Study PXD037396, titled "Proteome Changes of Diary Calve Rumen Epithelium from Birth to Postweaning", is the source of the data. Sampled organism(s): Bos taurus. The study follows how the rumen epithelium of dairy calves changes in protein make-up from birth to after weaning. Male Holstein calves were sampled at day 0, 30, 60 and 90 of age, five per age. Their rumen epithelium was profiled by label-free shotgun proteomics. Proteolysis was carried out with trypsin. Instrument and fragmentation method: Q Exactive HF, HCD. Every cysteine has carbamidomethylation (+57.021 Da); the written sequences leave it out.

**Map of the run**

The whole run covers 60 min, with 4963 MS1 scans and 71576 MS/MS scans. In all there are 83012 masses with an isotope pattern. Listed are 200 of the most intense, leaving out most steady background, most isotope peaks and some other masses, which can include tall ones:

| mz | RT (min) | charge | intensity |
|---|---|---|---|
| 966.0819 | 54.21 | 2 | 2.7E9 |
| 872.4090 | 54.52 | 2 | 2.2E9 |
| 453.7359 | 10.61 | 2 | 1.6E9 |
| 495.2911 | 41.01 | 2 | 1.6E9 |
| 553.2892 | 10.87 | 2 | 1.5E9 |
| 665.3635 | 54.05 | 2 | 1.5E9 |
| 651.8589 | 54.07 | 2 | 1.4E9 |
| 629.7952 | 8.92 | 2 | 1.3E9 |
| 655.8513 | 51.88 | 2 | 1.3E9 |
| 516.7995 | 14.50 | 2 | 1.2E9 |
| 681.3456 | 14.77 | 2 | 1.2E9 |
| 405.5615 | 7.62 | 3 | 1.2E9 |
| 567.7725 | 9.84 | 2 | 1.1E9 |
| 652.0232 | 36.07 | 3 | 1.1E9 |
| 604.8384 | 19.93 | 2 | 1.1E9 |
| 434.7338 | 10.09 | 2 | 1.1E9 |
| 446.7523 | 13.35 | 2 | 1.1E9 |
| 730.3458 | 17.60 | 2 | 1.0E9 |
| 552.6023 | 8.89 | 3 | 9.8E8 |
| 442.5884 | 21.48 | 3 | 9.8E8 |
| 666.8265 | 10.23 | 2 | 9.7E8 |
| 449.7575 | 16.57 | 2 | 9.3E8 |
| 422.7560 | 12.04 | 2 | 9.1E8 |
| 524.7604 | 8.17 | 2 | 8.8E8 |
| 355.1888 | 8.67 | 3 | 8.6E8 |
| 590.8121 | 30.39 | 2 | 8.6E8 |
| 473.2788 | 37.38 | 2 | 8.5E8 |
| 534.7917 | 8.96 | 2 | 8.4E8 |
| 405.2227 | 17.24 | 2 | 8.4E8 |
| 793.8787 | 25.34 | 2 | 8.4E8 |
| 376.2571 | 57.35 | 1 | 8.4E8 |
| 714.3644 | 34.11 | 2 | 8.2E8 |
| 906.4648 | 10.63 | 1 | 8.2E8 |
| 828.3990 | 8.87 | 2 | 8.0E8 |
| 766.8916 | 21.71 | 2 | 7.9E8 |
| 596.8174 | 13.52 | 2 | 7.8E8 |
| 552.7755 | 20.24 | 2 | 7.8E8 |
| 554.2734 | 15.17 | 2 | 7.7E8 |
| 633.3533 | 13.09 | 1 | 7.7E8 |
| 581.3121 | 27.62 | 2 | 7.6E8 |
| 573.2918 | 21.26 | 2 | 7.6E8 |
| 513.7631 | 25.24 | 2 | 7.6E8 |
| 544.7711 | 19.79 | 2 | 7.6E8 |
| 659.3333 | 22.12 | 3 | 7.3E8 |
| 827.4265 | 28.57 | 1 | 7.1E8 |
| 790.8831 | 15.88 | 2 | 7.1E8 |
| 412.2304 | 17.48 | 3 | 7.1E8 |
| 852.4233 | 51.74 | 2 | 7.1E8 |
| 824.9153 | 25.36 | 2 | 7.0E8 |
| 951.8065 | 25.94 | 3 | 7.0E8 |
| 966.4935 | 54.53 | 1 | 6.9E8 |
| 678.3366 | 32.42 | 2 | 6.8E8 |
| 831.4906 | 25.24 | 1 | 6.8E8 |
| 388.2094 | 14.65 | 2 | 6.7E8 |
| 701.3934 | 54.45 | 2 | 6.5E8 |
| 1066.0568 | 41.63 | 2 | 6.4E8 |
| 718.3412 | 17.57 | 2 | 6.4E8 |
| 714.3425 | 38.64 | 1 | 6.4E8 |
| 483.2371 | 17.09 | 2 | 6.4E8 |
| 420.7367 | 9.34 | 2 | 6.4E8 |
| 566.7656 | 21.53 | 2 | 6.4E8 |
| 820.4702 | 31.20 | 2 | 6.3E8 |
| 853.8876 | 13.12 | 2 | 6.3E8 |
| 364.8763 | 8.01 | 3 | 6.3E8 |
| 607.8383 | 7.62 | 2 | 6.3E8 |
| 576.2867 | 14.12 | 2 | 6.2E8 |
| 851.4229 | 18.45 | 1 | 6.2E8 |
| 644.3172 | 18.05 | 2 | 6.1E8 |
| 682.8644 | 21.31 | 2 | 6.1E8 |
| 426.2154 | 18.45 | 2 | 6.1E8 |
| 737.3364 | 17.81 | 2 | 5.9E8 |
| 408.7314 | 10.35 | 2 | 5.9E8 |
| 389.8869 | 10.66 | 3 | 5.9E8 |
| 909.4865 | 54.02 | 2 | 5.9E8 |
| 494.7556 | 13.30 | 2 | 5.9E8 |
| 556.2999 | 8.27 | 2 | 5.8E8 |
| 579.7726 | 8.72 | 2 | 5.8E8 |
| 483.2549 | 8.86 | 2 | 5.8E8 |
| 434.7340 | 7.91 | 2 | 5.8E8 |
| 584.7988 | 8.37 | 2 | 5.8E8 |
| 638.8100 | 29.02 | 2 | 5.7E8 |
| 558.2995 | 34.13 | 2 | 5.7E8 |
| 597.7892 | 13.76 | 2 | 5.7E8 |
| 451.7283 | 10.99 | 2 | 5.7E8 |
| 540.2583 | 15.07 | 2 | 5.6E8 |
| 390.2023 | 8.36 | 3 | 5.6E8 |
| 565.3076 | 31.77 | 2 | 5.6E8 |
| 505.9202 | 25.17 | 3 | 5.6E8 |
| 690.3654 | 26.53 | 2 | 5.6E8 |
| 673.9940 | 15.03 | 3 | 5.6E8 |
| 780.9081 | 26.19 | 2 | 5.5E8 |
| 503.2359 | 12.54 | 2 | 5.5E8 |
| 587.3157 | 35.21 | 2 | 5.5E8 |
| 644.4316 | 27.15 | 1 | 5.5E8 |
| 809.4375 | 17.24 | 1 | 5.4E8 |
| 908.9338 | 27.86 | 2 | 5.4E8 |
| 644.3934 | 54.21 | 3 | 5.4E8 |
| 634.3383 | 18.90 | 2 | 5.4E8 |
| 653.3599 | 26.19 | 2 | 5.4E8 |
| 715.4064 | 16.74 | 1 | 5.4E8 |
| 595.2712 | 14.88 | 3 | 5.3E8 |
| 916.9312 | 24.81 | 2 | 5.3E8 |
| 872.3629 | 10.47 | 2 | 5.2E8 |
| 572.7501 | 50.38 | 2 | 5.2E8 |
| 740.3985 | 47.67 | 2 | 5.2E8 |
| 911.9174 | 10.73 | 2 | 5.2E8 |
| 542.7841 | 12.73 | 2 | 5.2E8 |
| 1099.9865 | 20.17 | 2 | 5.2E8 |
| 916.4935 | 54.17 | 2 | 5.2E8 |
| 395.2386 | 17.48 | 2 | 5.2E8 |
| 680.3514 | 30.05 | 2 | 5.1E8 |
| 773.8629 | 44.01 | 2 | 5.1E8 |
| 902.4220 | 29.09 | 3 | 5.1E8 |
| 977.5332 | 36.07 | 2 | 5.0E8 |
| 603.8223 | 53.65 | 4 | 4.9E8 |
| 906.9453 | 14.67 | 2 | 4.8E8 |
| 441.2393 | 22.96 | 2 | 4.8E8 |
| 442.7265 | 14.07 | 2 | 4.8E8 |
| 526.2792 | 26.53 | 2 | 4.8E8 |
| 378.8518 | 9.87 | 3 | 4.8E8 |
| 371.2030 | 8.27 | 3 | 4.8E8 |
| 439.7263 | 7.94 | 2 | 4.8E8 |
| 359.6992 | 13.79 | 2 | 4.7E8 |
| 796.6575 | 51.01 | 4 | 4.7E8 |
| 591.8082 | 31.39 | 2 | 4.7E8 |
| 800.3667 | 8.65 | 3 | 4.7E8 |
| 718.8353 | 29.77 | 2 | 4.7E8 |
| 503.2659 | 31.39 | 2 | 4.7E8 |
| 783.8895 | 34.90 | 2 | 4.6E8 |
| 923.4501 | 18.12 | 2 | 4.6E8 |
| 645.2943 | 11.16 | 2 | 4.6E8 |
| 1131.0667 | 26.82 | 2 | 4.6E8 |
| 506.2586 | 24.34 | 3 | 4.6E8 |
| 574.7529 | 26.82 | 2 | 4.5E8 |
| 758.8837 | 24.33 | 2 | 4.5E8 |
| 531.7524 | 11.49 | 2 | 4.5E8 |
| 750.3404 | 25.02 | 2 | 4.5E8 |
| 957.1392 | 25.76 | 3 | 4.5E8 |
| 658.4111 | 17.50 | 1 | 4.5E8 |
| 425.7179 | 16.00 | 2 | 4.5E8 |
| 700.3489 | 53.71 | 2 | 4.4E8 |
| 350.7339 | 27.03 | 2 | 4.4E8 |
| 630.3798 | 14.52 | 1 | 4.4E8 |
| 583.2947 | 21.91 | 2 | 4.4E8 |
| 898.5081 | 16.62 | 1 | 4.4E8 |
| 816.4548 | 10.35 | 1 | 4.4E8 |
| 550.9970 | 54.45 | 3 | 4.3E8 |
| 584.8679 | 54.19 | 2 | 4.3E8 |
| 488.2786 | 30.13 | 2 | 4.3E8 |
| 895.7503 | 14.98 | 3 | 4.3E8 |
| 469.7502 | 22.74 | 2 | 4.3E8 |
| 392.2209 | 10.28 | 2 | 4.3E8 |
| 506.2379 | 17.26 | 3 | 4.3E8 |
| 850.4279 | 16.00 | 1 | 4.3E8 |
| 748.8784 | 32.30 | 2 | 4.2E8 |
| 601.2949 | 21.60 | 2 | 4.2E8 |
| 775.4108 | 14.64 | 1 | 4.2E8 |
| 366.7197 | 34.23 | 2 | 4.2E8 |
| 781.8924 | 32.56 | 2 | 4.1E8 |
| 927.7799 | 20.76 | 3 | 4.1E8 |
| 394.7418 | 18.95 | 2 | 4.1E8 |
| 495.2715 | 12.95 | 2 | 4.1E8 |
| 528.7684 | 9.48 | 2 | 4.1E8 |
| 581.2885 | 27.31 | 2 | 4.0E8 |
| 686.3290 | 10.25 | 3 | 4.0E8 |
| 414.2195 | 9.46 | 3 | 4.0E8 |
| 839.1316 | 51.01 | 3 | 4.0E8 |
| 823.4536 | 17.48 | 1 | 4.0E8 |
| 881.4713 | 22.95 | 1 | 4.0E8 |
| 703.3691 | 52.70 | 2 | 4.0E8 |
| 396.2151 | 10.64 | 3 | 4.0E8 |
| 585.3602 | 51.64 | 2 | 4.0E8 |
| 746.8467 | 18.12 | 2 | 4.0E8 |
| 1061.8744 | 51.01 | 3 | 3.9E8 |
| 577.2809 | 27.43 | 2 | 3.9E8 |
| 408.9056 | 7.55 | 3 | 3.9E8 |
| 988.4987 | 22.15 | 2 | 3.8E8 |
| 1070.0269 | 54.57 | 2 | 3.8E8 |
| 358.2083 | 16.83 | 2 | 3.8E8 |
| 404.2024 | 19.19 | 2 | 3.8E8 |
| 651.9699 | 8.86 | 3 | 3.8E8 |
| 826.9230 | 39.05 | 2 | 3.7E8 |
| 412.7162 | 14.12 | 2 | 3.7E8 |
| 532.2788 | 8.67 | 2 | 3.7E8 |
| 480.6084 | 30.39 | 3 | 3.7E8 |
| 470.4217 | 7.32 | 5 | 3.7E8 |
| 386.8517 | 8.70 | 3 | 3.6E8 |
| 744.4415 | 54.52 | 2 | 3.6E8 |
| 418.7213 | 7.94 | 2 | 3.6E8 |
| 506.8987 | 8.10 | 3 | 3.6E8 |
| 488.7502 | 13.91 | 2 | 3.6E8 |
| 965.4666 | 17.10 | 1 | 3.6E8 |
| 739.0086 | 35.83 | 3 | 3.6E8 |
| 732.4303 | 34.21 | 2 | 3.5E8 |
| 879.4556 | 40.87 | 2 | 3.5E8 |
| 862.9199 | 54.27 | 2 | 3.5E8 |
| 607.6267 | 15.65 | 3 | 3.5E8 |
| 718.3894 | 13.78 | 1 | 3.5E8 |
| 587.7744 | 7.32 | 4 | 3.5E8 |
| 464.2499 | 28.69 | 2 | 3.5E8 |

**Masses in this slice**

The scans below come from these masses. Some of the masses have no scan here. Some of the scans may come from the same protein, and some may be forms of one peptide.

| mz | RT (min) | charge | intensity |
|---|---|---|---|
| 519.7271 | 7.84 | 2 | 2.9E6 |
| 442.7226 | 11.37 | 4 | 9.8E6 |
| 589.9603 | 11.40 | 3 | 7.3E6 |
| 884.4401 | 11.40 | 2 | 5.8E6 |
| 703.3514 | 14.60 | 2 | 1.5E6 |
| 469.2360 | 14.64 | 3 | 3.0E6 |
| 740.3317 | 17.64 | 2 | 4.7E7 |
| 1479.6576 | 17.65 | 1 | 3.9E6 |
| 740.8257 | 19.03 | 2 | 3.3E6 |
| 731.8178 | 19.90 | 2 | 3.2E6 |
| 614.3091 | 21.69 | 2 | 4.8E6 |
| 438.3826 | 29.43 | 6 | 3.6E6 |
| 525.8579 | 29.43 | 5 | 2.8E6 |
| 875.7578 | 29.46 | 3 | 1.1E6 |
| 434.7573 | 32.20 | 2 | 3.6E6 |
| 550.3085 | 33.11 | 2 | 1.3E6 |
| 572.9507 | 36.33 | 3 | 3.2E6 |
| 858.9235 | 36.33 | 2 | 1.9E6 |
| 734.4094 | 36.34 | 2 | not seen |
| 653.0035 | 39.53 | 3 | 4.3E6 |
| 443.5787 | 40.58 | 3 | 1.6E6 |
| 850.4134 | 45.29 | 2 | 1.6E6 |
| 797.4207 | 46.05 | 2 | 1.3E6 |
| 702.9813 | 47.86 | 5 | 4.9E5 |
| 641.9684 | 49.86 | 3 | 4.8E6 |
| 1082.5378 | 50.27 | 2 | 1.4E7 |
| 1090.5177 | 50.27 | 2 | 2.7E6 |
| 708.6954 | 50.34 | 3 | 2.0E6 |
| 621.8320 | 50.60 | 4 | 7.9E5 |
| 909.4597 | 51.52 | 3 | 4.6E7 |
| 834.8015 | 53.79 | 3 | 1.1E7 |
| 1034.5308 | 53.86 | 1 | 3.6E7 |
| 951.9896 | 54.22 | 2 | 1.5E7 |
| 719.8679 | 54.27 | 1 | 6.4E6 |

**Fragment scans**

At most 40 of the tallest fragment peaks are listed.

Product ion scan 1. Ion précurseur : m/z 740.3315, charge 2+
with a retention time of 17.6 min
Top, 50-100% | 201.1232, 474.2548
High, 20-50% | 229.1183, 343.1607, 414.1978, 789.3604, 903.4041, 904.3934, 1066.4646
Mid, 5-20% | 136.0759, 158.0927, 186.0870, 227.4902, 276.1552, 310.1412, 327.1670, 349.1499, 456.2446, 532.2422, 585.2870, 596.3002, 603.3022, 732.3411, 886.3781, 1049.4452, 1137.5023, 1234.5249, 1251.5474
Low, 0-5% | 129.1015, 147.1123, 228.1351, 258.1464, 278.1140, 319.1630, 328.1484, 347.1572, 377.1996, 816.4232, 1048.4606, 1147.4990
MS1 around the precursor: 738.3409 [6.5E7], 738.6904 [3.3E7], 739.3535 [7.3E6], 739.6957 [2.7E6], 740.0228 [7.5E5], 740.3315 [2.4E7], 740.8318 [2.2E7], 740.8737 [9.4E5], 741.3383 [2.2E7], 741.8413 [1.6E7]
Peak annotations: [(129.1015, "y1-H2O+"), (136.0759, "Imm-Y"), (147.1123, "y1+"), (158.0927, "int NA-CO"), (186.0870, "int NA"), (201.1232, "a2+"), (228.1351, "int IN"), (229.1183, "b2+"), (258.1464, "y2-H2O+"), (276.1552, "y2+"), (278.1140, "int YN"), (310.1412, "int EPT-H2O"), (328.1484, "int EPT"), (343.1607, "b3+"), (349.1499, "int NAY"), (377.1996, "y3+"), (414.1978, "b4+"), (456.2446, "y4-H2O+"), (474.2548, "y4+"), (585.2870, "y5-H2O+"), (603.3022, "y5+"), (732.3411, "y6+"), (789.3604, "y7+"), (886.3781, "y8-NH3+"), (903.4041, "y8+"), (1048.4606, "y9-H2O+"), (1049.4452, "y9-NH3+"), (1066.4646, "y9+"), (1137.5023, "y10+"), (1234.5249, "y11-NH3+"), (1251.5474, "y11+")]
Peptide matches:
1. DINAYNGEEPTEK (0.99)
From: Peroxiredoxin-6 (PRDX6, O77834)

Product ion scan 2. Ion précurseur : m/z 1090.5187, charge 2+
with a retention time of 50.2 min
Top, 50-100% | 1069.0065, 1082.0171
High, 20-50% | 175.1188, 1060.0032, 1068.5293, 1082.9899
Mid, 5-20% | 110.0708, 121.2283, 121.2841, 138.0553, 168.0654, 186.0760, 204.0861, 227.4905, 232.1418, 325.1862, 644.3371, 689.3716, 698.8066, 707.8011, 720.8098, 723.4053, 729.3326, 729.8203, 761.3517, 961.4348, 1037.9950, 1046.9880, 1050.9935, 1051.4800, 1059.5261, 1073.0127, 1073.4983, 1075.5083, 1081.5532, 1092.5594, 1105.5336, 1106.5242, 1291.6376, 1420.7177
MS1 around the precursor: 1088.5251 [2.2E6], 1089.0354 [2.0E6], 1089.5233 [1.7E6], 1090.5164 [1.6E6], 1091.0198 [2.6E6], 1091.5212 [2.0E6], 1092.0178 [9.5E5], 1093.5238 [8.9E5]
Peak annotations: [(175.1188, "y1+"), (232.1418, "y2+"), (325.1862, "b4+"), (644.3371, "y6-NH3+"), (761.3517, "b8+"), (961.4348, "b10+"), (1082.0171, "precursor-NH3++"), (1105.5336, "y10-NH3+")]
Peptide matches:
1. PGGLLLGDEAPNFEANTTIGR, carrying a calcium ion in place of two protons (+37.947 Da) at an undetermined site (0.40)
2. something else (0.60)
From: Peroxiredoxin-6 (PRDX6, O77834), if the peptide is right

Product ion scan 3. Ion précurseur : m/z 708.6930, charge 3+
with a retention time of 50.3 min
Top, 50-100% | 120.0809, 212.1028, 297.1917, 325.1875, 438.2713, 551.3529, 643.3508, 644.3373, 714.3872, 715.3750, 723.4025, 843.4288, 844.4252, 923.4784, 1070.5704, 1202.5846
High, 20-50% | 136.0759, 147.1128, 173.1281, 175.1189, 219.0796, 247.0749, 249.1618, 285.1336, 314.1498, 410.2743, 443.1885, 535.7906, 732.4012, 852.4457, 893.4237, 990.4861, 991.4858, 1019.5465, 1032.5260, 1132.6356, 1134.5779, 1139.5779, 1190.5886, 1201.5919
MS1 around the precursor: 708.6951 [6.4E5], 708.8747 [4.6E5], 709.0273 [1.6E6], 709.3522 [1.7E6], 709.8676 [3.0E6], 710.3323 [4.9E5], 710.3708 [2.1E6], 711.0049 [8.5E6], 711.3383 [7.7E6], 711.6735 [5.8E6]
Peak annotations: [(120.0809, "Imm-F"), (175.1189, "y1+"), (212.1028, "b3+"), (297.1917, "a4+"), (325.1875, "b4+"), (410.2743, "a5+"), (438.2713, "b5+"), (551.3529, "b6+"), (643.3508, "y6+"), (714.3872, "y7+"), (723.4025, "b8+"), (843.4288, "y8+"), (852.4457, "b9+"), (923.4784, "b10+"), (1134.5779, "b12+"), (1201.5919, "y11+")]
Peptide matches:
1. PGGLLLGDEAPNFEANT[Dehydrated]TIGR (0.45)
2. PGGLLLGDEAPNFEANTT[Dehydrated]IGR (0.45)
3. something else (0.10)
From: Peroxiredoxin-6 (PRDX6, O77834)

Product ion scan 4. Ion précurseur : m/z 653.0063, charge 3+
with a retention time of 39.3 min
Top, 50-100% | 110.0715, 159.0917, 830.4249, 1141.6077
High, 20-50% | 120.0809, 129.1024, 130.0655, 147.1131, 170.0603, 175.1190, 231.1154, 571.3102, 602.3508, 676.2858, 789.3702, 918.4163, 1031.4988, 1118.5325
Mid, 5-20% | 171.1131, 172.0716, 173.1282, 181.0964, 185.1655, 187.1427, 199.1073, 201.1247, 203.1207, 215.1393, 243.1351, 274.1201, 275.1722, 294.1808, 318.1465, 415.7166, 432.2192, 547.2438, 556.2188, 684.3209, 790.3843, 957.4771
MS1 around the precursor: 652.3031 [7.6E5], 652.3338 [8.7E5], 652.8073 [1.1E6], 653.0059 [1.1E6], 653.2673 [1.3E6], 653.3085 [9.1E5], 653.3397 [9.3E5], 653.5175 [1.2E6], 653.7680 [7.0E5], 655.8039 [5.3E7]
Peak annotations: [(129.1024, "y1-H2O+"), (147.1131, "y1+"), (172.0716, "b2+"), (318.1465, "int SVM"), (415.7166, "y7++"), (571.3102, "y10++"), (684.3209, "int PEEEAK"), (830.4249, "y7+"), (1141.6077, "y10+")]
Peptide matches:
1. NGDSVMVLPTIPEEEAKK (0.60)
2. something else (0.40)
From: Peroxiredoxin-6 (PRDX6, O77834), if the peptide is right

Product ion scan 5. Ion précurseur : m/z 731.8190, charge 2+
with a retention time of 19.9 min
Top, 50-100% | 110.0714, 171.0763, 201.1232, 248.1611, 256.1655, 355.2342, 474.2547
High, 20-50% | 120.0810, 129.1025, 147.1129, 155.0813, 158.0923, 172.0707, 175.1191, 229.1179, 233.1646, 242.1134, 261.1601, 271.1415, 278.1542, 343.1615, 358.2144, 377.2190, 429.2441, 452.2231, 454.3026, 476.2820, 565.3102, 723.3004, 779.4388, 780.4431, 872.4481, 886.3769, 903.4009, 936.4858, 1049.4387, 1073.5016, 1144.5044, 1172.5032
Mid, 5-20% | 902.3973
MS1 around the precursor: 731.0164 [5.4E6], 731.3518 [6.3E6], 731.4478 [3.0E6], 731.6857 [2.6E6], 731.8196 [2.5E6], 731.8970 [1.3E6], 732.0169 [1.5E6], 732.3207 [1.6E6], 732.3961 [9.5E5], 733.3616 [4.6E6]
Compared with scan 1, this peptide measures about 17.03 Da lighter. Recurring here: scan 1's b2+, b3+, y1+ and y4+. Moved by the same mass: that scan's y8+ to 886.3769, y9+ to 1049.4387.
Peak annotations: [(129.1025, "y1-H2O+"), (147.1129, "y1+"), (201.1232, "a2+"), (229.1179, "b2+"), (343.1615, "b3+"), (474.2547, "y4+"), (723.3004, "precursor-NH3++"), (886.3769, "y8+"), (1049.4387, "y9+")]
Peptide matches:
1. DINAYN[Ammonia-loss]GEEPTEK (0.70)
2. something else (0.30)
From: Peroxiredoxin-6 (PRDX6, O77834), if the peptide is right

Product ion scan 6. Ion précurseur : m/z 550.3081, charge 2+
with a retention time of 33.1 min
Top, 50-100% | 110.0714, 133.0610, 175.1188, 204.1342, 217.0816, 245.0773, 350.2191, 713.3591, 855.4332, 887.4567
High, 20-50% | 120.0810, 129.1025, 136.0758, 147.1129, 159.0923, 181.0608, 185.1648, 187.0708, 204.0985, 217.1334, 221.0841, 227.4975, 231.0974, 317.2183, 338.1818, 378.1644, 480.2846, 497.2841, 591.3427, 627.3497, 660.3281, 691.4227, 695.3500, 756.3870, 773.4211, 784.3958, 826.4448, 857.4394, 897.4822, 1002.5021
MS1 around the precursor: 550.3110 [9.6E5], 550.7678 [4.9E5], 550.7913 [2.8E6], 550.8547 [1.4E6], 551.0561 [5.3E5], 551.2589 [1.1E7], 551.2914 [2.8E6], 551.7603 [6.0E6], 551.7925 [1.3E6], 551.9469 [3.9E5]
Peak annotations: [(175.1188, "y1+"), (185.1648, "a2+"), (660.3281, "y5+"), (756.3870, "y6-NH3+"), (773.4211, "y6+"), (887.4567, "y7+")]
Peptide matches:
1. VLNLNEELR (0.90)
From: Disheveled-associated activator of morphogenesis 1 (DAAM1, A0A3Q1MPI7)

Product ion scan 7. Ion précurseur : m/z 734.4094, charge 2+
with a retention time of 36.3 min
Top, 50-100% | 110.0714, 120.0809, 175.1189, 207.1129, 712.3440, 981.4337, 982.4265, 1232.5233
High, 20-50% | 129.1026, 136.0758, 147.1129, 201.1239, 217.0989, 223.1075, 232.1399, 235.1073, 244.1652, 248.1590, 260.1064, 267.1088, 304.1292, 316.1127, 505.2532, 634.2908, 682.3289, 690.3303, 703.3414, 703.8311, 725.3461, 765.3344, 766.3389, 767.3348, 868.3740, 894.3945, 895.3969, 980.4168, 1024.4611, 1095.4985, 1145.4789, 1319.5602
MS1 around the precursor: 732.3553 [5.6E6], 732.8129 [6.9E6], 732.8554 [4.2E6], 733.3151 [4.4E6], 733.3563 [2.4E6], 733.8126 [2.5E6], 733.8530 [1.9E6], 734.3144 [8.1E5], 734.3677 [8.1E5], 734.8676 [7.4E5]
Peak annotations: [(110.0714, "Imm-H"), (129.1026, "y1-H2O+"), (147.1129, "y1+"), (248.1590, "y2+"), (267.1088, "b2+")]
Peptide matches:
1. EHGGSIVNITVLTK (0.60)
2. something else (0.40)
From: Peroxisomal trans-2-enoyl-CoA reductase (PECR, A0AAA9TJG9), if the peptide is right

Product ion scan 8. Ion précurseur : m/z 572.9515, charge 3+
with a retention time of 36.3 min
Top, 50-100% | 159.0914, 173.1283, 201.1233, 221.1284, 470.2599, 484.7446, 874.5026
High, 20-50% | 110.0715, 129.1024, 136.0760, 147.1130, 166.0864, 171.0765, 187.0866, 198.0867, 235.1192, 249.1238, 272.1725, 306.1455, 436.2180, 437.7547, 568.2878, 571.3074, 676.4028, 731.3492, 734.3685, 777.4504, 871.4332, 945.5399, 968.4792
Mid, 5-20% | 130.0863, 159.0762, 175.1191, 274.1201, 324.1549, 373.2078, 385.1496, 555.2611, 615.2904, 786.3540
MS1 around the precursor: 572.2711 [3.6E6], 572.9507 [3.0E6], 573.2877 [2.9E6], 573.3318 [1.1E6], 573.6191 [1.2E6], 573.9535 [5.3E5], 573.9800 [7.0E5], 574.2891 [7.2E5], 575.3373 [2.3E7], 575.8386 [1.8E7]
Peak annotations: [(110.0715, "Imm-H"), (129.1024, "y1-H2O+"), (130.0863, "y1-NH3+"), (136.0760, "Imm-Y"), (147.1130, "y1+"), (159.0914, "Imm-W"), (198.0867, "b2-H2O+"), (235.1192, "int PH"), (274.1201, "int SW"), (306.1455, "int PPE-H2O"), (324.1549, "int PPE"), (373.2078, "y3+"), (385.1496, "b3-NH3+"), (436.2180, "y7++"), (470.2599, "y4+"), (484.7446, "y8++"), (568.2878, "b5-H2O+"), (571.3074, "y5+"), (615.2904, "b10-H2O++"), (731.3492, "b6-H2O+"), (734.3685, "y6+"), (871.4332, "y7+"), (968.4792, "y8+")]
Peptide matches:
1. QSWLAYPHYTPPEK (0.99)
From: Prenylcysteine oxidase 1 (PCYOX1, F1N2K1)
Looks chimeric with: SLAPTFVSPVK (2+, m/z 573.33): b2+ 201.1233, y6+ 676.4028, y7+ 777.4504, y8+ 874.5026, y9+ 945.5399

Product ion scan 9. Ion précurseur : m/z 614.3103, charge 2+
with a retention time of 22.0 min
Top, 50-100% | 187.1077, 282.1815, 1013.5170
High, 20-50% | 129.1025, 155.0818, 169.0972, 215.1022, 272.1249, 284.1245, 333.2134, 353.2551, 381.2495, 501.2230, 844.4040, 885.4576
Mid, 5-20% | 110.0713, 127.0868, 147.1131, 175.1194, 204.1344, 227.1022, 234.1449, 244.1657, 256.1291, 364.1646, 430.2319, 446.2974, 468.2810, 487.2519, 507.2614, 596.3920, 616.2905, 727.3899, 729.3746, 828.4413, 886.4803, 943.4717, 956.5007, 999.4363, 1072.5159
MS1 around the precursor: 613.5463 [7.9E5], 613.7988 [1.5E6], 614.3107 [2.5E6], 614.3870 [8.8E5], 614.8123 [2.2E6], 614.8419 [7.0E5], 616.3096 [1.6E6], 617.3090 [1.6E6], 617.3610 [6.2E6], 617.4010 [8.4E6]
Peak annotations: [(110.0713, "Imm-H"), (129.1025, "y1-H2O+"), (147.1131, "y1+"), (187.1077, "a2+"), (215.1022, "b2+"), (272.1249, "b3+"), (364.1646, "y3+"), (501.2230, "b6+"), (507.2614, "y10++"), (727.3899, "b8+"), (828.4413, "y7+"), (885.4576, "y8+"), (956.5007, "y9+"), (1013.5170, "y10+")]
Peptide matches:
1. DVGAGTLLHGCK (0.99)
From: Cytosolic non-specific dipeptidase (CNDP2, Q3ZC84)
Looks chimeric with: GPEVDIEGPEGK (2+, m/z 613.80): b2+ 155.0818, y2+ 204.1344, b3+ 284.1245, y4+ 430.2319, y5+ 487.2519, y6+ 616.2905, y7+ 729.3746, y8+ 844.4040, y9+ 943.4717, y10+ 1072.5159

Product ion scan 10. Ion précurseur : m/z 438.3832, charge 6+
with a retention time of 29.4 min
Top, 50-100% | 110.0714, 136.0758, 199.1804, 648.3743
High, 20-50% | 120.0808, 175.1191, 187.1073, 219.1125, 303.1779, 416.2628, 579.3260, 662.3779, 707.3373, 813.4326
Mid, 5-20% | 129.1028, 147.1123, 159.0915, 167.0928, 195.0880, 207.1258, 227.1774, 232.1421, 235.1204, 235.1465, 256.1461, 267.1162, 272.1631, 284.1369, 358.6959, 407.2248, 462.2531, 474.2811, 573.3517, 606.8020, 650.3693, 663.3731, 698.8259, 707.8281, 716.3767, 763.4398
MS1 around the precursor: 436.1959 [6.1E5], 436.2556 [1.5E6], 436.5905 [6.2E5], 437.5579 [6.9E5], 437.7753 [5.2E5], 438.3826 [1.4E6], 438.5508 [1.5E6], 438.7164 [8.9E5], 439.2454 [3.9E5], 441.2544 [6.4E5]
Peak annotations: [(110.0714, "Imm-H"), (120.0808, "Imm-F"), (136.0758, "Imm-Y"), (159.0915, "Imm-W"), (167.0928, "int GH-CO"), (175.1191, "y1+"), (187.1073, "int VS"), (195.0880, "int GH"), (207.1258, "int HP-CO"), (232.1421, "y2+"), (235.1204, "int HP"), (235.1465, "a2+"), (303.1779, "y3+"), (358.6959, "y6++"), (407.2248, "y7++"), (416.2628, "y4+"), (579.3260, "y5+"), (606.8020, "b11++"), (698.8259, "b13-H2O++"), (707.3373, "y12++"), (707.8281, "b13++"), (716.3767, "y6+"), (813.4326, "y7+")]
Peptide matches:
1. VYMGHGGKPWVSDFNHPHYLAGR (0.90)
From: Cytosolic non-specific dipeptidase (CNDP2, Q3ZC84)

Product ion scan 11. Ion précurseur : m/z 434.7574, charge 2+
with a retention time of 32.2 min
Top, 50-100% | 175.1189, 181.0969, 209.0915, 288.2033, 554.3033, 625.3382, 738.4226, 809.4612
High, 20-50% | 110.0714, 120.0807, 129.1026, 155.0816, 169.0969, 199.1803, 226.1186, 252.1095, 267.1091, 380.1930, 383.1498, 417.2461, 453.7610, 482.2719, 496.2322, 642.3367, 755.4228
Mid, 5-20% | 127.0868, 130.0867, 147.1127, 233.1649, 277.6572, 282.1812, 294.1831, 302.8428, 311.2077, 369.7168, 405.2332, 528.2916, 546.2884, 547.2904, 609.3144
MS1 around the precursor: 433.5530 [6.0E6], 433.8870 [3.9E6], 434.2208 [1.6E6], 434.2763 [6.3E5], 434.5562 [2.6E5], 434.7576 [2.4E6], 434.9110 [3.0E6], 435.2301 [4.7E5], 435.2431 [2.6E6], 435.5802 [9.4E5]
Peak annotations: [(110.0714, "Imm-H"), (129.1026, "y1-H2O+"), (130.0867, "y1-NH3+"), (147.1127, "y1+"), (528.2916, "y4+"), (609.3144, "b5+"), (755.4228, "y6+")]
Peptide matches:
1. LVQHMLK (0.50)
2. LGGLHFPK (0.10)
3. something else (0.40)
Looks chimeric with: EPLGPALAHELR (3+, m/z 434.91): y1+ 175.1189, y2+ 288.2033, y3+ 417.2461, y4+ 554.3033, y5+ 625.3382, y6+ 738.4226, y7+ 809.4612

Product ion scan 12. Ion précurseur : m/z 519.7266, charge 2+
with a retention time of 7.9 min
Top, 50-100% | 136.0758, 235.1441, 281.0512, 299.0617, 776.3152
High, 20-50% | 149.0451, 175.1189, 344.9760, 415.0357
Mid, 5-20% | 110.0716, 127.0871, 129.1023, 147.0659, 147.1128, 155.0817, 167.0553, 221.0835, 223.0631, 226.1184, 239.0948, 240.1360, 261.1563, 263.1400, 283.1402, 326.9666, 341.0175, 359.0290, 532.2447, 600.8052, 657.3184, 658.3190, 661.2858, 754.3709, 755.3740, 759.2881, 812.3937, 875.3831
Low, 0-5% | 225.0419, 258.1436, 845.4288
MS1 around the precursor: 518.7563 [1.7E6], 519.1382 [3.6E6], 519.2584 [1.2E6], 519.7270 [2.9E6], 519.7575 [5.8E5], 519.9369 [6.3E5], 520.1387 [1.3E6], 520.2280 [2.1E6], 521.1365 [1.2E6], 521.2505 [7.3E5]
Peak annotations: [(136.0758, "Imm-Y"), (175.1189, "y1+"), (235.1441, "a2+"), (263.1400, "b2+"), (532.2447, "y4+"), (661.2858, "y5+"), (759.2881, "y6-NH3+"), (776.3152, "y6+"), (875.3831, "y7+")]
Peptide matches:
1. YVDENQDR (0.99)
From: Cytosolic non-specific dipeptidase (CNDP2, Q3ZC84)

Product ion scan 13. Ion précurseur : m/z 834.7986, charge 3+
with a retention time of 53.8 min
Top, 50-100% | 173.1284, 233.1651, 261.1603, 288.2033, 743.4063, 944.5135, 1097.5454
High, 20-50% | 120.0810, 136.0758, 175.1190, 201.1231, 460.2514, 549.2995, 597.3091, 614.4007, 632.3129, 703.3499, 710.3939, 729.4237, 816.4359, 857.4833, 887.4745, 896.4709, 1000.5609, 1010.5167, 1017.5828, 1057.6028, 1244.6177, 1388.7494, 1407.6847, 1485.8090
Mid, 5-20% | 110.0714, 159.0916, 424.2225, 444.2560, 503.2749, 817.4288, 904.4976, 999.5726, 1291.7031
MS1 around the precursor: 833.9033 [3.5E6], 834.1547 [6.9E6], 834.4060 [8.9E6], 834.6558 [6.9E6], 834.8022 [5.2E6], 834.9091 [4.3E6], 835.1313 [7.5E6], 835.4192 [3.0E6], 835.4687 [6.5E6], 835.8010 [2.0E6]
Peak annotations: [(110.0714, "Imm-H"), (120.0810, "Imm-F"), (173.1284, "int IS-CO"), (175.1190, "y1+"), (201.1231, "int IS"), (233.1651, "int FI-CO"), (261.1603, "int FI"), (288.2033, "y2+"), (614.4007, "y5+"), (729.4237, "y6+"), (743.4063, "y13++"), (857.4833, "y7+"), (887.4745, "b16++"), (904.4976, "b8+"), (944.5135, "y8+"), (999.5726, "b9-H2O+"), (1000.5609, "b9-NH3+"), (1017.5828, "b9+"), (1057.6028, "y9+"), (1291.7031, "y11+"), (1388.7494, "y12+"), (1485.8090, "y13+")]
Peptide matches:
1. QQLNIHGLLPPSFISQDVQVLR (0.99)
From: Malic enzyme (ME1, A0A3Q1MWC7)

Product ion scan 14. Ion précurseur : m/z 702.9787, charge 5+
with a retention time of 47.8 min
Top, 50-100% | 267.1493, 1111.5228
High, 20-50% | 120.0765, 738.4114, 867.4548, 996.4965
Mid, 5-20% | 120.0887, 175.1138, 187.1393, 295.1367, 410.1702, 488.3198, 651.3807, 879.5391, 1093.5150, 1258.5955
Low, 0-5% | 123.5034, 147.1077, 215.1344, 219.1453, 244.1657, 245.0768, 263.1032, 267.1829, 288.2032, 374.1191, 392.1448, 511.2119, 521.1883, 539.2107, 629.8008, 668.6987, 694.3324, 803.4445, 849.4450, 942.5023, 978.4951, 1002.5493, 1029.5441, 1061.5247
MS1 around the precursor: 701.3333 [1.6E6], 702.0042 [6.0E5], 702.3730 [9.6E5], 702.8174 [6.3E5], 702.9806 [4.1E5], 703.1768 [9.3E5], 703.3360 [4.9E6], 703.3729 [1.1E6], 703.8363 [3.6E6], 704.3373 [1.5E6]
Peak annotations: [(244.1657, "y2+"), (668.6987, "y17+++"), (1002.5493, "y17++"), (1029.5441, "y27+++"), (1061.5247, "b10+")]
Peptide matches:
1. TILPHDPTADVFVTPAEEKPVEIQWVKPEPK (0.60)
2. something else (0.40)
From: Ribosome biogenesis protein BRX1 homolog (BRIX1, Q3SZZ0), if the peptide is right
Looks chimeric with: FFDEESYSLLR (2+, m/z 703.33): y2+ 288.2032, b3+ 410.1702, y4+ 488.3198, b4+ 539.2107, y5+ 651.3807, y6+ 738.4114, y7+ 867.4548, y8+ 996.4965, y9+ 1111.5228, y10+ 1258.5955

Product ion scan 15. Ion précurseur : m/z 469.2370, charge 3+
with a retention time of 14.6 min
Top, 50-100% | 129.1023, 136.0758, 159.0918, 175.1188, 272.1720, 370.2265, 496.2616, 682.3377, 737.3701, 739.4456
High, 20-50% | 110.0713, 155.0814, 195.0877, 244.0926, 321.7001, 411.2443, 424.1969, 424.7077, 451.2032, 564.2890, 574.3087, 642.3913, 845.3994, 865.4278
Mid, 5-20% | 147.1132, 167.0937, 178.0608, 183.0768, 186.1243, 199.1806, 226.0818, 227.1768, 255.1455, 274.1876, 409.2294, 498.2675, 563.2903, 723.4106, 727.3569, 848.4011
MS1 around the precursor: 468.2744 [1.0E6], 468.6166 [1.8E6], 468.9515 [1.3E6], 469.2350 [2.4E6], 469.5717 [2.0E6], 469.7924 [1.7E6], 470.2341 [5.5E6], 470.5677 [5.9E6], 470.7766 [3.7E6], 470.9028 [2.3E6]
Peak annotations: [(110.0713, "Imm-H"), (136.0758, "Imm-Y"), (175.1188, "y1+"), (183.0768, "b2-NH3+"), (274.1876, "y2+"), (411.2443, "y3+"), (424.1969, "b4-H2O+"), (424.7077, "y6-NH3++"), (574.3087, "y4+"), (737.3701, "y5+"), (848.4011, "y6-NH3+"), (865.4278, "y6+")]
Peptide matches:
1. QAQNVQYYHVR (0.99)
From: Peptidoglycan recognition protein 1 (PGLYRP1, Q8SPP7)

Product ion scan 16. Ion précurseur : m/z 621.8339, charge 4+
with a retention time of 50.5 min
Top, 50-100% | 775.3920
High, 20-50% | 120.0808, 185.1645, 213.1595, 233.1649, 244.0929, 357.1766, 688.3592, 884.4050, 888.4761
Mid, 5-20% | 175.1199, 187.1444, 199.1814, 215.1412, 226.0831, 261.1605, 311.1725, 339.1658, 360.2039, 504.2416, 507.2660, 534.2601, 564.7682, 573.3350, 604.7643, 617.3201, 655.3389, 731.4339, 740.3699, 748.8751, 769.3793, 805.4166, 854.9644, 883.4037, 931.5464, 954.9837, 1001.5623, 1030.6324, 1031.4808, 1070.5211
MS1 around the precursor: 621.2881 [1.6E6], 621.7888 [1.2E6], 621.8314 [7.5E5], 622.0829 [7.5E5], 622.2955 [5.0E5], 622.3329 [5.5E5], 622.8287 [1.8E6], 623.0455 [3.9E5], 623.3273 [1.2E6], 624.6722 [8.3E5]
Peak annotations: [(120.0808, "Imm-F"), (175.1199, "y1+"), (233.1649, "a2+"), (261.1605, "b2+"), (617.3201, "precursor-H2O++++"), (740.3699, "y6+"), (748.8751, "y13++"), (805.4166, "y14++"), (854.9644, "y15++"), (954.9837, "y17++"), (1070.5211, "y9+")]
Peptide matches:
1. IFLTTAEVIAQQVSDKHLEEGR (0.90)
From: Malic enzyme (ME1, A0A3Q1MWC7)
Looks chimeric with: ENLISALEEAR (2+, m/z 622.83): b2+ 244.0929, b3+ 357.1766, y4+ 504.2416, y6+ 688.3592, y7+ 775.3920, y8+ 888.4761, y9+ 1001.5623

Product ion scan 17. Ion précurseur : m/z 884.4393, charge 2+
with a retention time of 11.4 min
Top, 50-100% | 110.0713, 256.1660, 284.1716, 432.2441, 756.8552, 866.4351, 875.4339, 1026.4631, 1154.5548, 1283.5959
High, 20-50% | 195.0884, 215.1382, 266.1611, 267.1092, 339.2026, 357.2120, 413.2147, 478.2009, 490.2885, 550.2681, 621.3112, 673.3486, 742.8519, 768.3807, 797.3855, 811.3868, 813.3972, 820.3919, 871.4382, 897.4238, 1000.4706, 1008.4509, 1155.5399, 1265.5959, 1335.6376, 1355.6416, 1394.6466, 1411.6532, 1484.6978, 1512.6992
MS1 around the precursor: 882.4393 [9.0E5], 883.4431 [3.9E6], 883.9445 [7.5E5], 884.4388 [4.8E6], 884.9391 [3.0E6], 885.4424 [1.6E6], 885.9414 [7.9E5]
Peak annotations: [(110.0713, "Imm-H"), (215.1382, "int LT"), (256.1660, "b3+"), (266.1611, "y2-H2O+"), (267.1092, "int HE"), (284.1716, "y2+"), (339.2026, "b4-H2O+"), (357.2120, "b4+"), (413.2147, "y3+"), (550.2681, "y4+"), (621.3112, "y5+"), (742.8519, "b13++"), (756.8552, "y12++"), (768.3807, "y6+"), (811.3868, "b14++"), (813.3972, "y13++"), (871.4382, "b8+"), (875.4339, "precursor-H2O++"), (897.4238, "y7+"), (1008.4509, "y8-H2O+"), (1026.4631, "y8+"), (1154.5548, "y9+"), (1265.5959, "y10-H2O+"), (1283.5959, "y10+"), (1355.6416, "b12+"), (1394.6466, "y11-NH3+"), (1411.6532, "y11+"), (1484.6978, "b13+"), (1512.6992, "y12+")]
Peptide matches:
1. AALTQEKEEFAHEHK (0.99)
From: Malic enzyme (ME1, A0A3Q1MWC7)

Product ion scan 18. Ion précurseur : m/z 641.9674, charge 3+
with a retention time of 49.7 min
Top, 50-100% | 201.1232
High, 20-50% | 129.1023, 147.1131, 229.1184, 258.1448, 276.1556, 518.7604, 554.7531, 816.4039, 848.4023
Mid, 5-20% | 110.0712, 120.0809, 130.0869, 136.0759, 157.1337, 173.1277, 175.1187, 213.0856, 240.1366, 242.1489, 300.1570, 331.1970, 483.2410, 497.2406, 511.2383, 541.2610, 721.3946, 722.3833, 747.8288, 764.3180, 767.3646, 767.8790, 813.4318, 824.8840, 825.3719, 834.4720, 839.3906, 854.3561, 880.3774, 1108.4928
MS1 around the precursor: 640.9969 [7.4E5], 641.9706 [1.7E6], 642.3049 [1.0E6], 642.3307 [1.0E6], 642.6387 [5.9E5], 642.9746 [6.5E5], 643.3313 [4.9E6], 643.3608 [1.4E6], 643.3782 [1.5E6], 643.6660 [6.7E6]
Peak annotations: [(129.1023, "y1-H2O+"), (130.0869, "y1-NH3+"), (147.1131, "y1+"), (201.1232, "a2+"), (229.1184, "b2+"), (242.1489, "int IQ"), (258.1448, "y2-H2O+"), (276.1556, "y2+"), (300.1570, "b3+"), (541.2610, "int PAEKD"), (747.8288, "y13-NH3++"), (767.3646, "b14++"), (816.4039, "y7+"), (824.8840, "b15++"), (839.3906, "y15-H2O++"), (848.4023, "y15++"), (1108.4928, "b10+")]
Peptide matches:
1. DLAIQLGMLDPAEKDEK with a calcium ion in place of two protons (+37.947 Da); the site is not settled (0.40)
2. something else (0.60)
From: Peroxiredoxin-6 (PRDX6, O77834), if the peptide is right

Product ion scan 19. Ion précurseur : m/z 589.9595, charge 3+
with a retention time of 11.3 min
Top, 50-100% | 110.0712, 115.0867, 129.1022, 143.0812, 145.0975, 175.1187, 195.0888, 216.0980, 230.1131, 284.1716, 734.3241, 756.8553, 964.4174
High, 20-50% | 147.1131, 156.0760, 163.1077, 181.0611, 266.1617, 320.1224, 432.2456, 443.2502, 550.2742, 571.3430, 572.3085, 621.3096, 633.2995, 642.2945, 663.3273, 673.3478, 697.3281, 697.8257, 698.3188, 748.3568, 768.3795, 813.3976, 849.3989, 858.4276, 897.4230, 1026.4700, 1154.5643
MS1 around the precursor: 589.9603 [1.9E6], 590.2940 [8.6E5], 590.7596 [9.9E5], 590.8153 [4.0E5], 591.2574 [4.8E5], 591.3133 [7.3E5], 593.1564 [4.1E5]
The same neutral mass as scan 17, at another charge and at about the same time. Shared peaks include that scan's y4+, y5+, y6+, y7+, y8+, y9+, y12++ and y13++.
Peak annotations: [(110.0712, "Imm-H"), (115.0867, "a2+"), (129.1022, "y1-H2O+"), (143.0812, "b2+"), (147.1131, "y1+"), (230.1131, "int TQ"), (266.1617, "y2-H2O+"), (284.1716, "y2+"), (550.2742, "y4+"), (621.3096, "y5+"), (633.2995, "y10-H2O++"), (697.3281, "y11-H2O++"), (697.8257, "y11-NH3++"), (756.8553, "y12++"), (768.3795, "y6+"), (813.3976, "y13++"), (897.4230, "y7+"), (1026.4700, "y8+"), (1154.5643, "y9+")]
Peptide matches:
1. AALTQEKEEFAHEHK (0.99)
From: Malic enzyme (ME1, A0A3Q1MWC7)

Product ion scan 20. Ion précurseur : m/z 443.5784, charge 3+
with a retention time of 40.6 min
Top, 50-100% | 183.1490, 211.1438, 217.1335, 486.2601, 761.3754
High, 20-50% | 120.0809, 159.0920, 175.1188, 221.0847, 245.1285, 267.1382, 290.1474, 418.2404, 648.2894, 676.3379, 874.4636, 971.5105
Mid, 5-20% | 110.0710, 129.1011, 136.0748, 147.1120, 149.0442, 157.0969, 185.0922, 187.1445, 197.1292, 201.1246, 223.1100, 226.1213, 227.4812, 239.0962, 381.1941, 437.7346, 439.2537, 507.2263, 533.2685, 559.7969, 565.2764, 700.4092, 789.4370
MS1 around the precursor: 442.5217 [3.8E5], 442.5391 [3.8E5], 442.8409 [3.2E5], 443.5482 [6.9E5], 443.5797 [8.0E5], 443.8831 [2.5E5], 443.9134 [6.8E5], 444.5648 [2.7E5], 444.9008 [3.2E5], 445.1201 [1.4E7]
Peak annotations: [(120.0809, "Imm-F"), (175.1188, "y1+"), (183.1490, "a2+"), (211.1438, "b2+"), (217.1335, "int PF-CO"), (245.1285, "int PF"), (267.1382, "y4++"), (290.1474, "y2+"), (381.1941, "y6++"), (418.2404, "y3+"), (437.7346, "y7++"), (439.2537, "int PIID"), (486.2601, "y8++"), (533.2685, "y4+"), (559.7969, "y9++"), (648.2894, "y5+"), (761.3754, "y6+"), (874.4636, "y7+"), (971.5105, "y8+")]
Peptide matches:
1. LPFPIIDDKN[Deamidated]R (0.99)
From: Peroxiredoxin-6 (PRDX6, O77834)

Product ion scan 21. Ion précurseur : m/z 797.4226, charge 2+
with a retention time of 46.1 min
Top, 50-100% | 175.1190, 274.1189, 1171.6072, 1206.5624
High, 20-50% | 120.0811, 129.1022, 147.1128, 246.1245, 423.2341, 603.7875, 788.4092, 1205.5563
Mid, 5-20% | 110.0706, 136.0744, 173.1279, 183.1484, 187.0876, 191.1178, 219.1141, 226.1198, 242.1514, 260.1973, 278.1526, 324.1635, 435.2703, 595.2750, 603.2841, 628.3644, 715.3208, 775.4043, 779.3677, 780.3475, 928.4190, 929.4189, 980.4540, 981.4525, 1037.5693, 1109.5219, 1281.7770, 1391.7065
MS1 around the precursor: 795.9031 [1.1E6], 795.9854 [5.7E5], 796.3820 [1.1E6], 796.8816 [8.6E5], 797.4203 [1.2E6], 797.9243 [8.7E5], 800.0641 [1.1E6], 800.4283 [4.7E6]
Peak annotations: nothing assigned
Peptide matches: unknown

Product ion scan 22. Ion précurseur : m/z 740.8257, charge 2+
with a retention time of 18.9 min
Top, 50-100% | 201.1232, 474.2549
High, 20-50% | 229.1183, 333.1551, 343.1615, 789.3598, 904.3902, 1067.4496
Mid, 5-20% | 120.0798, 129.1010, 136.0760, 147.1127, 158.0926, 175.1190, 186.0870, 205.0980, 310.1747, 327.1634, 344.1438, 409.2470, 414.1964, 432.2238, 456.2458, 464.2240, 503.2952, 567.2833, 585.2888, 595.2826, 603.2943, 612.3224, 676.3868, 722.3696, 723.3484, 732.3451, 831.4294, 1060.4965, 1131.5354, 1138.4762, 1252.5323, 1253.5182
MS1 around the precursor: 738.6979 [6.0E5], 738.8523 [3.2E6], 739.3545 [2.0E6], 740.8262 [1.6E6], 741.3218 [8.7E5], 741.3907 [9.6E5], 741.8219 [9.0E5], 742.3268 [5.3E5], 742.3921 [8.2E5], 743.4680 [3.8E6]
Compared with scan 1, the neutral mass is about 0.99 Da heavier. Recurring here: scan 1's b2+, b3+, b4+, y1+, y4+, y5+, y6+ and y7+. Shifted by that mass: that scan's y8+ to 904.3902, y9+ to 1067.4496, y10+ to 1138.4762, y11+ to 1252.5323.
Peak annotations: [(129.1010, "y1-H2O+"), (136.0760, "Imm-Y"), (147.1127, "y1+"), (158.0926, "int NA-CO"), (186.0870, "int NA"), (201.1232, "a2+"), (229.1183, "b2+"), (343.1615, "b3+"), (414.1964, "b4+"), (456.2458, "y4-H2O+"), (474.2549, "y4+"), (585.2888, "y5-H2O+"), (603.2943, "y5+"), (732.3451, "y6+"), (789.3598, "y7+"), (904.3902, "y8+"), (1067.4496, "y9+"), (1138.4762, "y10+"), (1252.5323, "y11+")]
Peptide matches:
1. DINAYN[Deamidated]GEEPTEK (0.99)
From: Peroxiredoxin-6 (PRDX6, O77834)

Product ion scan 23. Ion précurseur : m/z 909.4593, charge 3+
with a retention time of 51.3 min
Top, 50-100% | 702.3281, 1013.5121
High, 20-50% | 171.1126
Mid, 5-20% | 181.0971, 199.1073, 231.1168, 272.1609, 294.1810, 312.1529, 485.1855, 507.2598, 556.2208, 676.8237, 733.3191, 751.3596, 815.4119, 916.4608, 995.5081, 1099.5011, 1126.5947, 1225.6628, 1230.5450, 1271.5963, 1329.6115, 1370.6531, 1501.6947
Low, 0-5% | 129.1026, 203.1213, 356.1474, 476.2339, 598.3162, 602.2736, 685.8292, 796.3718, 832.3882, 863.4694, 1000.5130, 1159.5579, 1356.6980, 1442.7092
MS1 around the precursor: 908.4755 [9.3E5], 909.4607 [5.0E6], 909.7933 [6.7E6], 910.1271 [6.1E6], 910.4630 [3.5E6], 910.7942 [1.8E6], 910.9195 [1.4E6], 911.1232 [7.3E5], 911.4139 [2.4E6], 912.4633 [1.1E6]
Peak annotations: [(129.1026, "y1-H2O+"), (171.1126, "b2+"), (181.0971, "int TP-H2O"), (199.1073, "int TP"), (203.1213, "int VM-CO"), (231.1168, "int VM"), (272.1609, "b3+"), (312.1529, "int PVD"), (476.2339, "y4+"), (485.1855, "int PEEE"), (507.2598, "y9++"), (556.2208, "int PEEEA"), (676.8237, "b13-H2O++"), (685.8292, "b13++"), (702.3281, "y6+"), (815.4119, "y7+"), (916.4608, "y8+"), (995.5081, "y9-H2O+"), (1013.5121, "y9+"), (1126.5947, "y10+"), (1225.6628, "y11+"), (1271.5963, "b12+"), (1356.6980, "y12+"), (1370.6531, "b13+"), (1501.6947, "b14+")]
Peptide matches:
1. VATPVDWKN[Deamidated]GDSVMVLPTIPEEEAK (0.75)
2. something else (0.25)
From: Peroxiredoxin-6 (PRDX6, O77834), if the peptide is right

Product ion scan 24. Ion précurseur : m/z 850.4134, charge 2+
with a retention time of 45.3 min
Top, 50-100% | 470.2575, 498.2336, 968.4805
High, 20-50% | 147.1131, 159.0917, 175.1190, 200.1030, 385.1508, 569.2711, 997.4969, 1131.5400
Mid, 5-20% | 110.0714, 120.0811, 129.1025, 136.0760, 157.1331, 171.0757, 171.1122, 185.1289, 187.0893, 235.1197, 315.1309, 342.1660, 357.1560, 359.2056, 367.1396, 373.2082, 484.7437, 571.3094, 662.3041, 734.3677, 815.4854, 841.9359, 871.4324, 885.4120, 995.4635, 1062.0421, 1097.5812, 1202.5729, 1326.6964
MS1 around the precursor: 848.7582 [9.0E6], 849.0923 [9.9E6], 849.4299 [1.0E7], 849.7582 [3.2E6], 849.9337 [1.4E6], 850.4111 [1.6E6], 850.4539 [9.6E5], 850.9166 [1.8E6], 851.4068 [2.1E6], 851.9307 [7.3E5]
Compared with scan 8, this peptide measures about 17.02 Da lighter. The peaks in common include scan 8's y1+, y3+, y4+, y5+, y6+, y7+, y8+ and y8++.
Peak annotations: [(110.0714, "Imm-H"), (129.1025, "y1-H2O+"), (136.0760, "Imm-Y"), (147.1131, "y1+"), (157.1331, "int LA-CO"), (159.0917, "Imm-W"), (171.0757, "a2+"), (185.1289, "int LA"), (235.1197, "int PH"), (357.1560, "a3+"), (367.1396, "b3-H2O+"), (373.2082, "y3+"), (385.1508, "b3+"), (470.2575, "y4+"), (484.7437, "y8++"), (498.2336, "b4+"), (569.2711, "b5+"), (571.3094, "y5+"), (734.3677, "y6+"), (871.4324, "y7+"), (968.4805, "y8+"), (1131.5400, "y9+"), (1202.5729, "y10+")]
Peptide matches:
1. [Gln->pyro-Glu]-QSWLAYPHYTPPEK (0.99)
From: Prenylcysteine oxidase 1 (PCYOX1, F1N2K1)

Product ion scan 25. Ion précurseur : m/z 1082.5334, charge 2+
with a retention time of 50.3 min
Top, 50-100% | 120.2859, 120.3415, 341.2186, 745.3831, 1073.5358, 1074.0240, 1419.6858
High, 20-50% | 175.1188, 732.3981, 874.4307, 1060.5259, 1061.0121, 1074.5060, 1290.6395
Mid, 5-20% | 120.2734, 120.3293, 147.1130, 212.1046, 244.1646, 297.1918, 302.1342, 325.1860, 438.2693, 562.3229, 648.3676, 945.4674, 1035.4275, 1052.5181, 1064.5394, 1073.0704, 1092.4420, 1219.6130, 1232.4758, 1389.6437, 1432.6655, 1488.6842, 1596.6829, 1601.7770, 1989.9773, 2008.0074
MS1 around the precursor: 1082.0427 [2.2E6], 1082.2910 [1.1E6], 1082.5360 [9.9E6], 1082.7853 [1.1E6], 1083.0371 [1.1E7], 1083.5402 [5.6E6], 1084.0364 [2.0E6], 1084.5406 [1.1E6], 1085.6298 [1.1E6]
Peak annotations: [(175.1188, "y1+"), (212.1046, "b3+"), (297.1918, "a4+"), (325.1860, "b4+"), (341.2186, "int GGLL"), (438.2693, "b5+"), (732.3981, "y7+"), (745.3831, "b8+"), (874.4307, "b9+"), (945.4674, "b10+"), (1073.5358, "precursor-H2O++"), (1074.0240, "precursor-NH3++"), (1219.6130, "y11+"), (1290.6395, "y12+"), (1419.6858, "y13+"), (1432.6655, "b14+"), (1596.6829, "y15-NH3+"), (1989.9773, "b20+")]
Peptide matches:
1. PGGLLLGDEAPNFEANTTIGR with a sodium ion in place of a proton (+21.982 Da) (unlocalised) (0.40)
2. something else (0.60)
From: Peroxiredoxin-6 (PRDX6, O77834), if the peptide is right

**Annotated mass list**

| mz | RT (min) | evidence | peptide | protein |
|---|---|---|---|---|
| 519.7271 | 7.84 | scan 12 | YVDENQDR | CNDP2 |
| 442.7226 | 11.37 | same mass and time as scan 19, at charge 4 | AALTQEKEEFAHEHK | ME1 |
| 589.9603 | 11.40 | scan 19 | AALTQEKEEFAHEHK | ME1 |
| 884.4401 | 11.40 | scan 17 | AALTQEKEEFAHEHK | ME1 |
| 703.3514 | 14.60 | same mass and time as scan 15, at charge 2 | QAQNVQYYHVR | PGLYRP1 |
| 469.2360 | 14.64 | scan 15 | QAQNVQYYHVR | PGLYRP1 |
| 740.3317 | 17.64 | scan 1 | DINAYNGEEPTEK | PRDX6 |
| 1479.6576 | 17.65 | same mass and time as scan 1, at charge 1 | DINAYNGEEPTEK | PRDX6 |
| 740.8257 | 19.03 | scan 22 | DINAYN[Deamidated]GEEPTEK | PRDX6 |
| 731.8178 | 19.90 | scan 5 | DINAYN[Ammonia-loss]GEEPTEK (uncertain) | PRDX6, if the peptide is right |
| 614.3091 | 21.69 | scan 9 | DVGAGTLLHGCK | CNDP2 |
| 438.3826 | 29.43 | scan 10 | VYMGHGGKPWVSDFNHPHYLAGR | CNDP2 |
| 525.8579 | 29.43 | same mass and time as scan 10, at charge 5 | VYMGHGGKPWVSDFNHPHYLAGR | CNDP2 |
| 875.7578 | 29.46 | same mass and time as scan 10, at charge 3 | VYMGHGGKPWVSDFNHPHYLAGR | CNDP2 |
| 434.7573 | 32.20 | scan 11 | LVQHMLK (uncertain) | - |
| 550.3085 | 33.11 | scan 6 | VLNLNEELR | DAAM1 |
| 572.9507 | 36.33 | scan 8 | QSWLAYPHYTPPEK | PCYOX1 |
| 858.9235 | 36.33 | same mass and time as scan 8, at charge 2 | QSWLAYPHYTPPEK | PCYOX1 |
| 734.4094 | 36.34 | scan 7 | EHGGSIVNITVLTK (uncertain) | PECR, if the peptide is right |
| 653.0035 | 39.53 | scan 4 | NGDSVMVLPTIPEEEAKK (uncertain) | PRDX6, if the peptide is right |
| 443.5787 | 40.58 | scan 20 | LPFPIIDDKN[Deamidated]R | PRDX6 |
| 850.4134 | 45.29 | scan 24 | [Gln->pyro-Glu]-QSWLAYPHYTPPEK | PCYOX1 |
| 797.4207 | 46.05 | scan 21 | unlabelled | - |
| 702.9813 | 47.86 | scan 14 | TILPHDPTADVFVTPAEEKPVEIQWVKPEPK (uncertain) | BRIX1, if the peptide is right |
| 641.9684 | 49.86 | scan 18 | DLAIQLGMLDPAEKDEK with a calcium ion in place of two protons (+37.947 Da) (unlocalised) (only a guess) | PRDX6, if the peptide is right |
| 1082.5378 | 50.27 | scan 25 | PGGLLLGDEAPNFEANTTIGR, carrying a sodium ion in place of a proton (+21.982 Da) at an undetermined site (only a guess) | PRDX6, if the peptide is right |
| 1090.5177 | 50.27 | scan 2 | PGGLLLGDEAPNFEANTTIGR plus a calcium ion in place of two protons (+37.947 Da), site not determined (only a guess) | PRDX6, if the peptide is right |
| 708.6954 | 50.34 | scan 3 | PGGLLLGDEAPNFEANT[Dehydrated]TIGR (site uncertain) | PRDX6 |
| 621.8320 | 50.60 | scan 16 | IFLTTAEVIAQQVSDKHLEEGR | ME1 |
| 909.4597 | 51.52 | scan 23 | VATPVDWKN[Deamidated]GDSVMVLPTIPEEEAK (uncertain) | PRDX6, if the peptide is right |
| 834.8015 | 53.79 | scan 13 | QQLNIHGLLPPSFISQDVQVLR | ME1 |
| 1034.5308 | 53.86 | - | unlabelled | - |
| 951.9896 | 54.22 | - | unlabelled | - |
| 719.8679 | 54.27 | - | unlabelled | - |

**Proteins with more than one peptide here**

- Scans 1, 3, 20 and 22: 3 peptides of Peroxiredoxin-6 (PRDX6, O77834). These scans cover residues 2-22 and 85-108 of its 224 residues. Scans 2, 4, 5, 18, 23 and 25 may belong here too.
- Scans 9, 10 and 12: 3 peptides of Cytosolic non-specific dipeptidase (CNDP2, Q3ZC84). These scans cover residues 10-17, 290-301 and 376-398 of its 475 residues.
- Scans 13, 16, 17 and 19: 3 peptides of Malic enzyme (ME1, A0A3Q1MWC7). These scans cover residues 33-54, 342-356 and 474-495 of its 568 residues.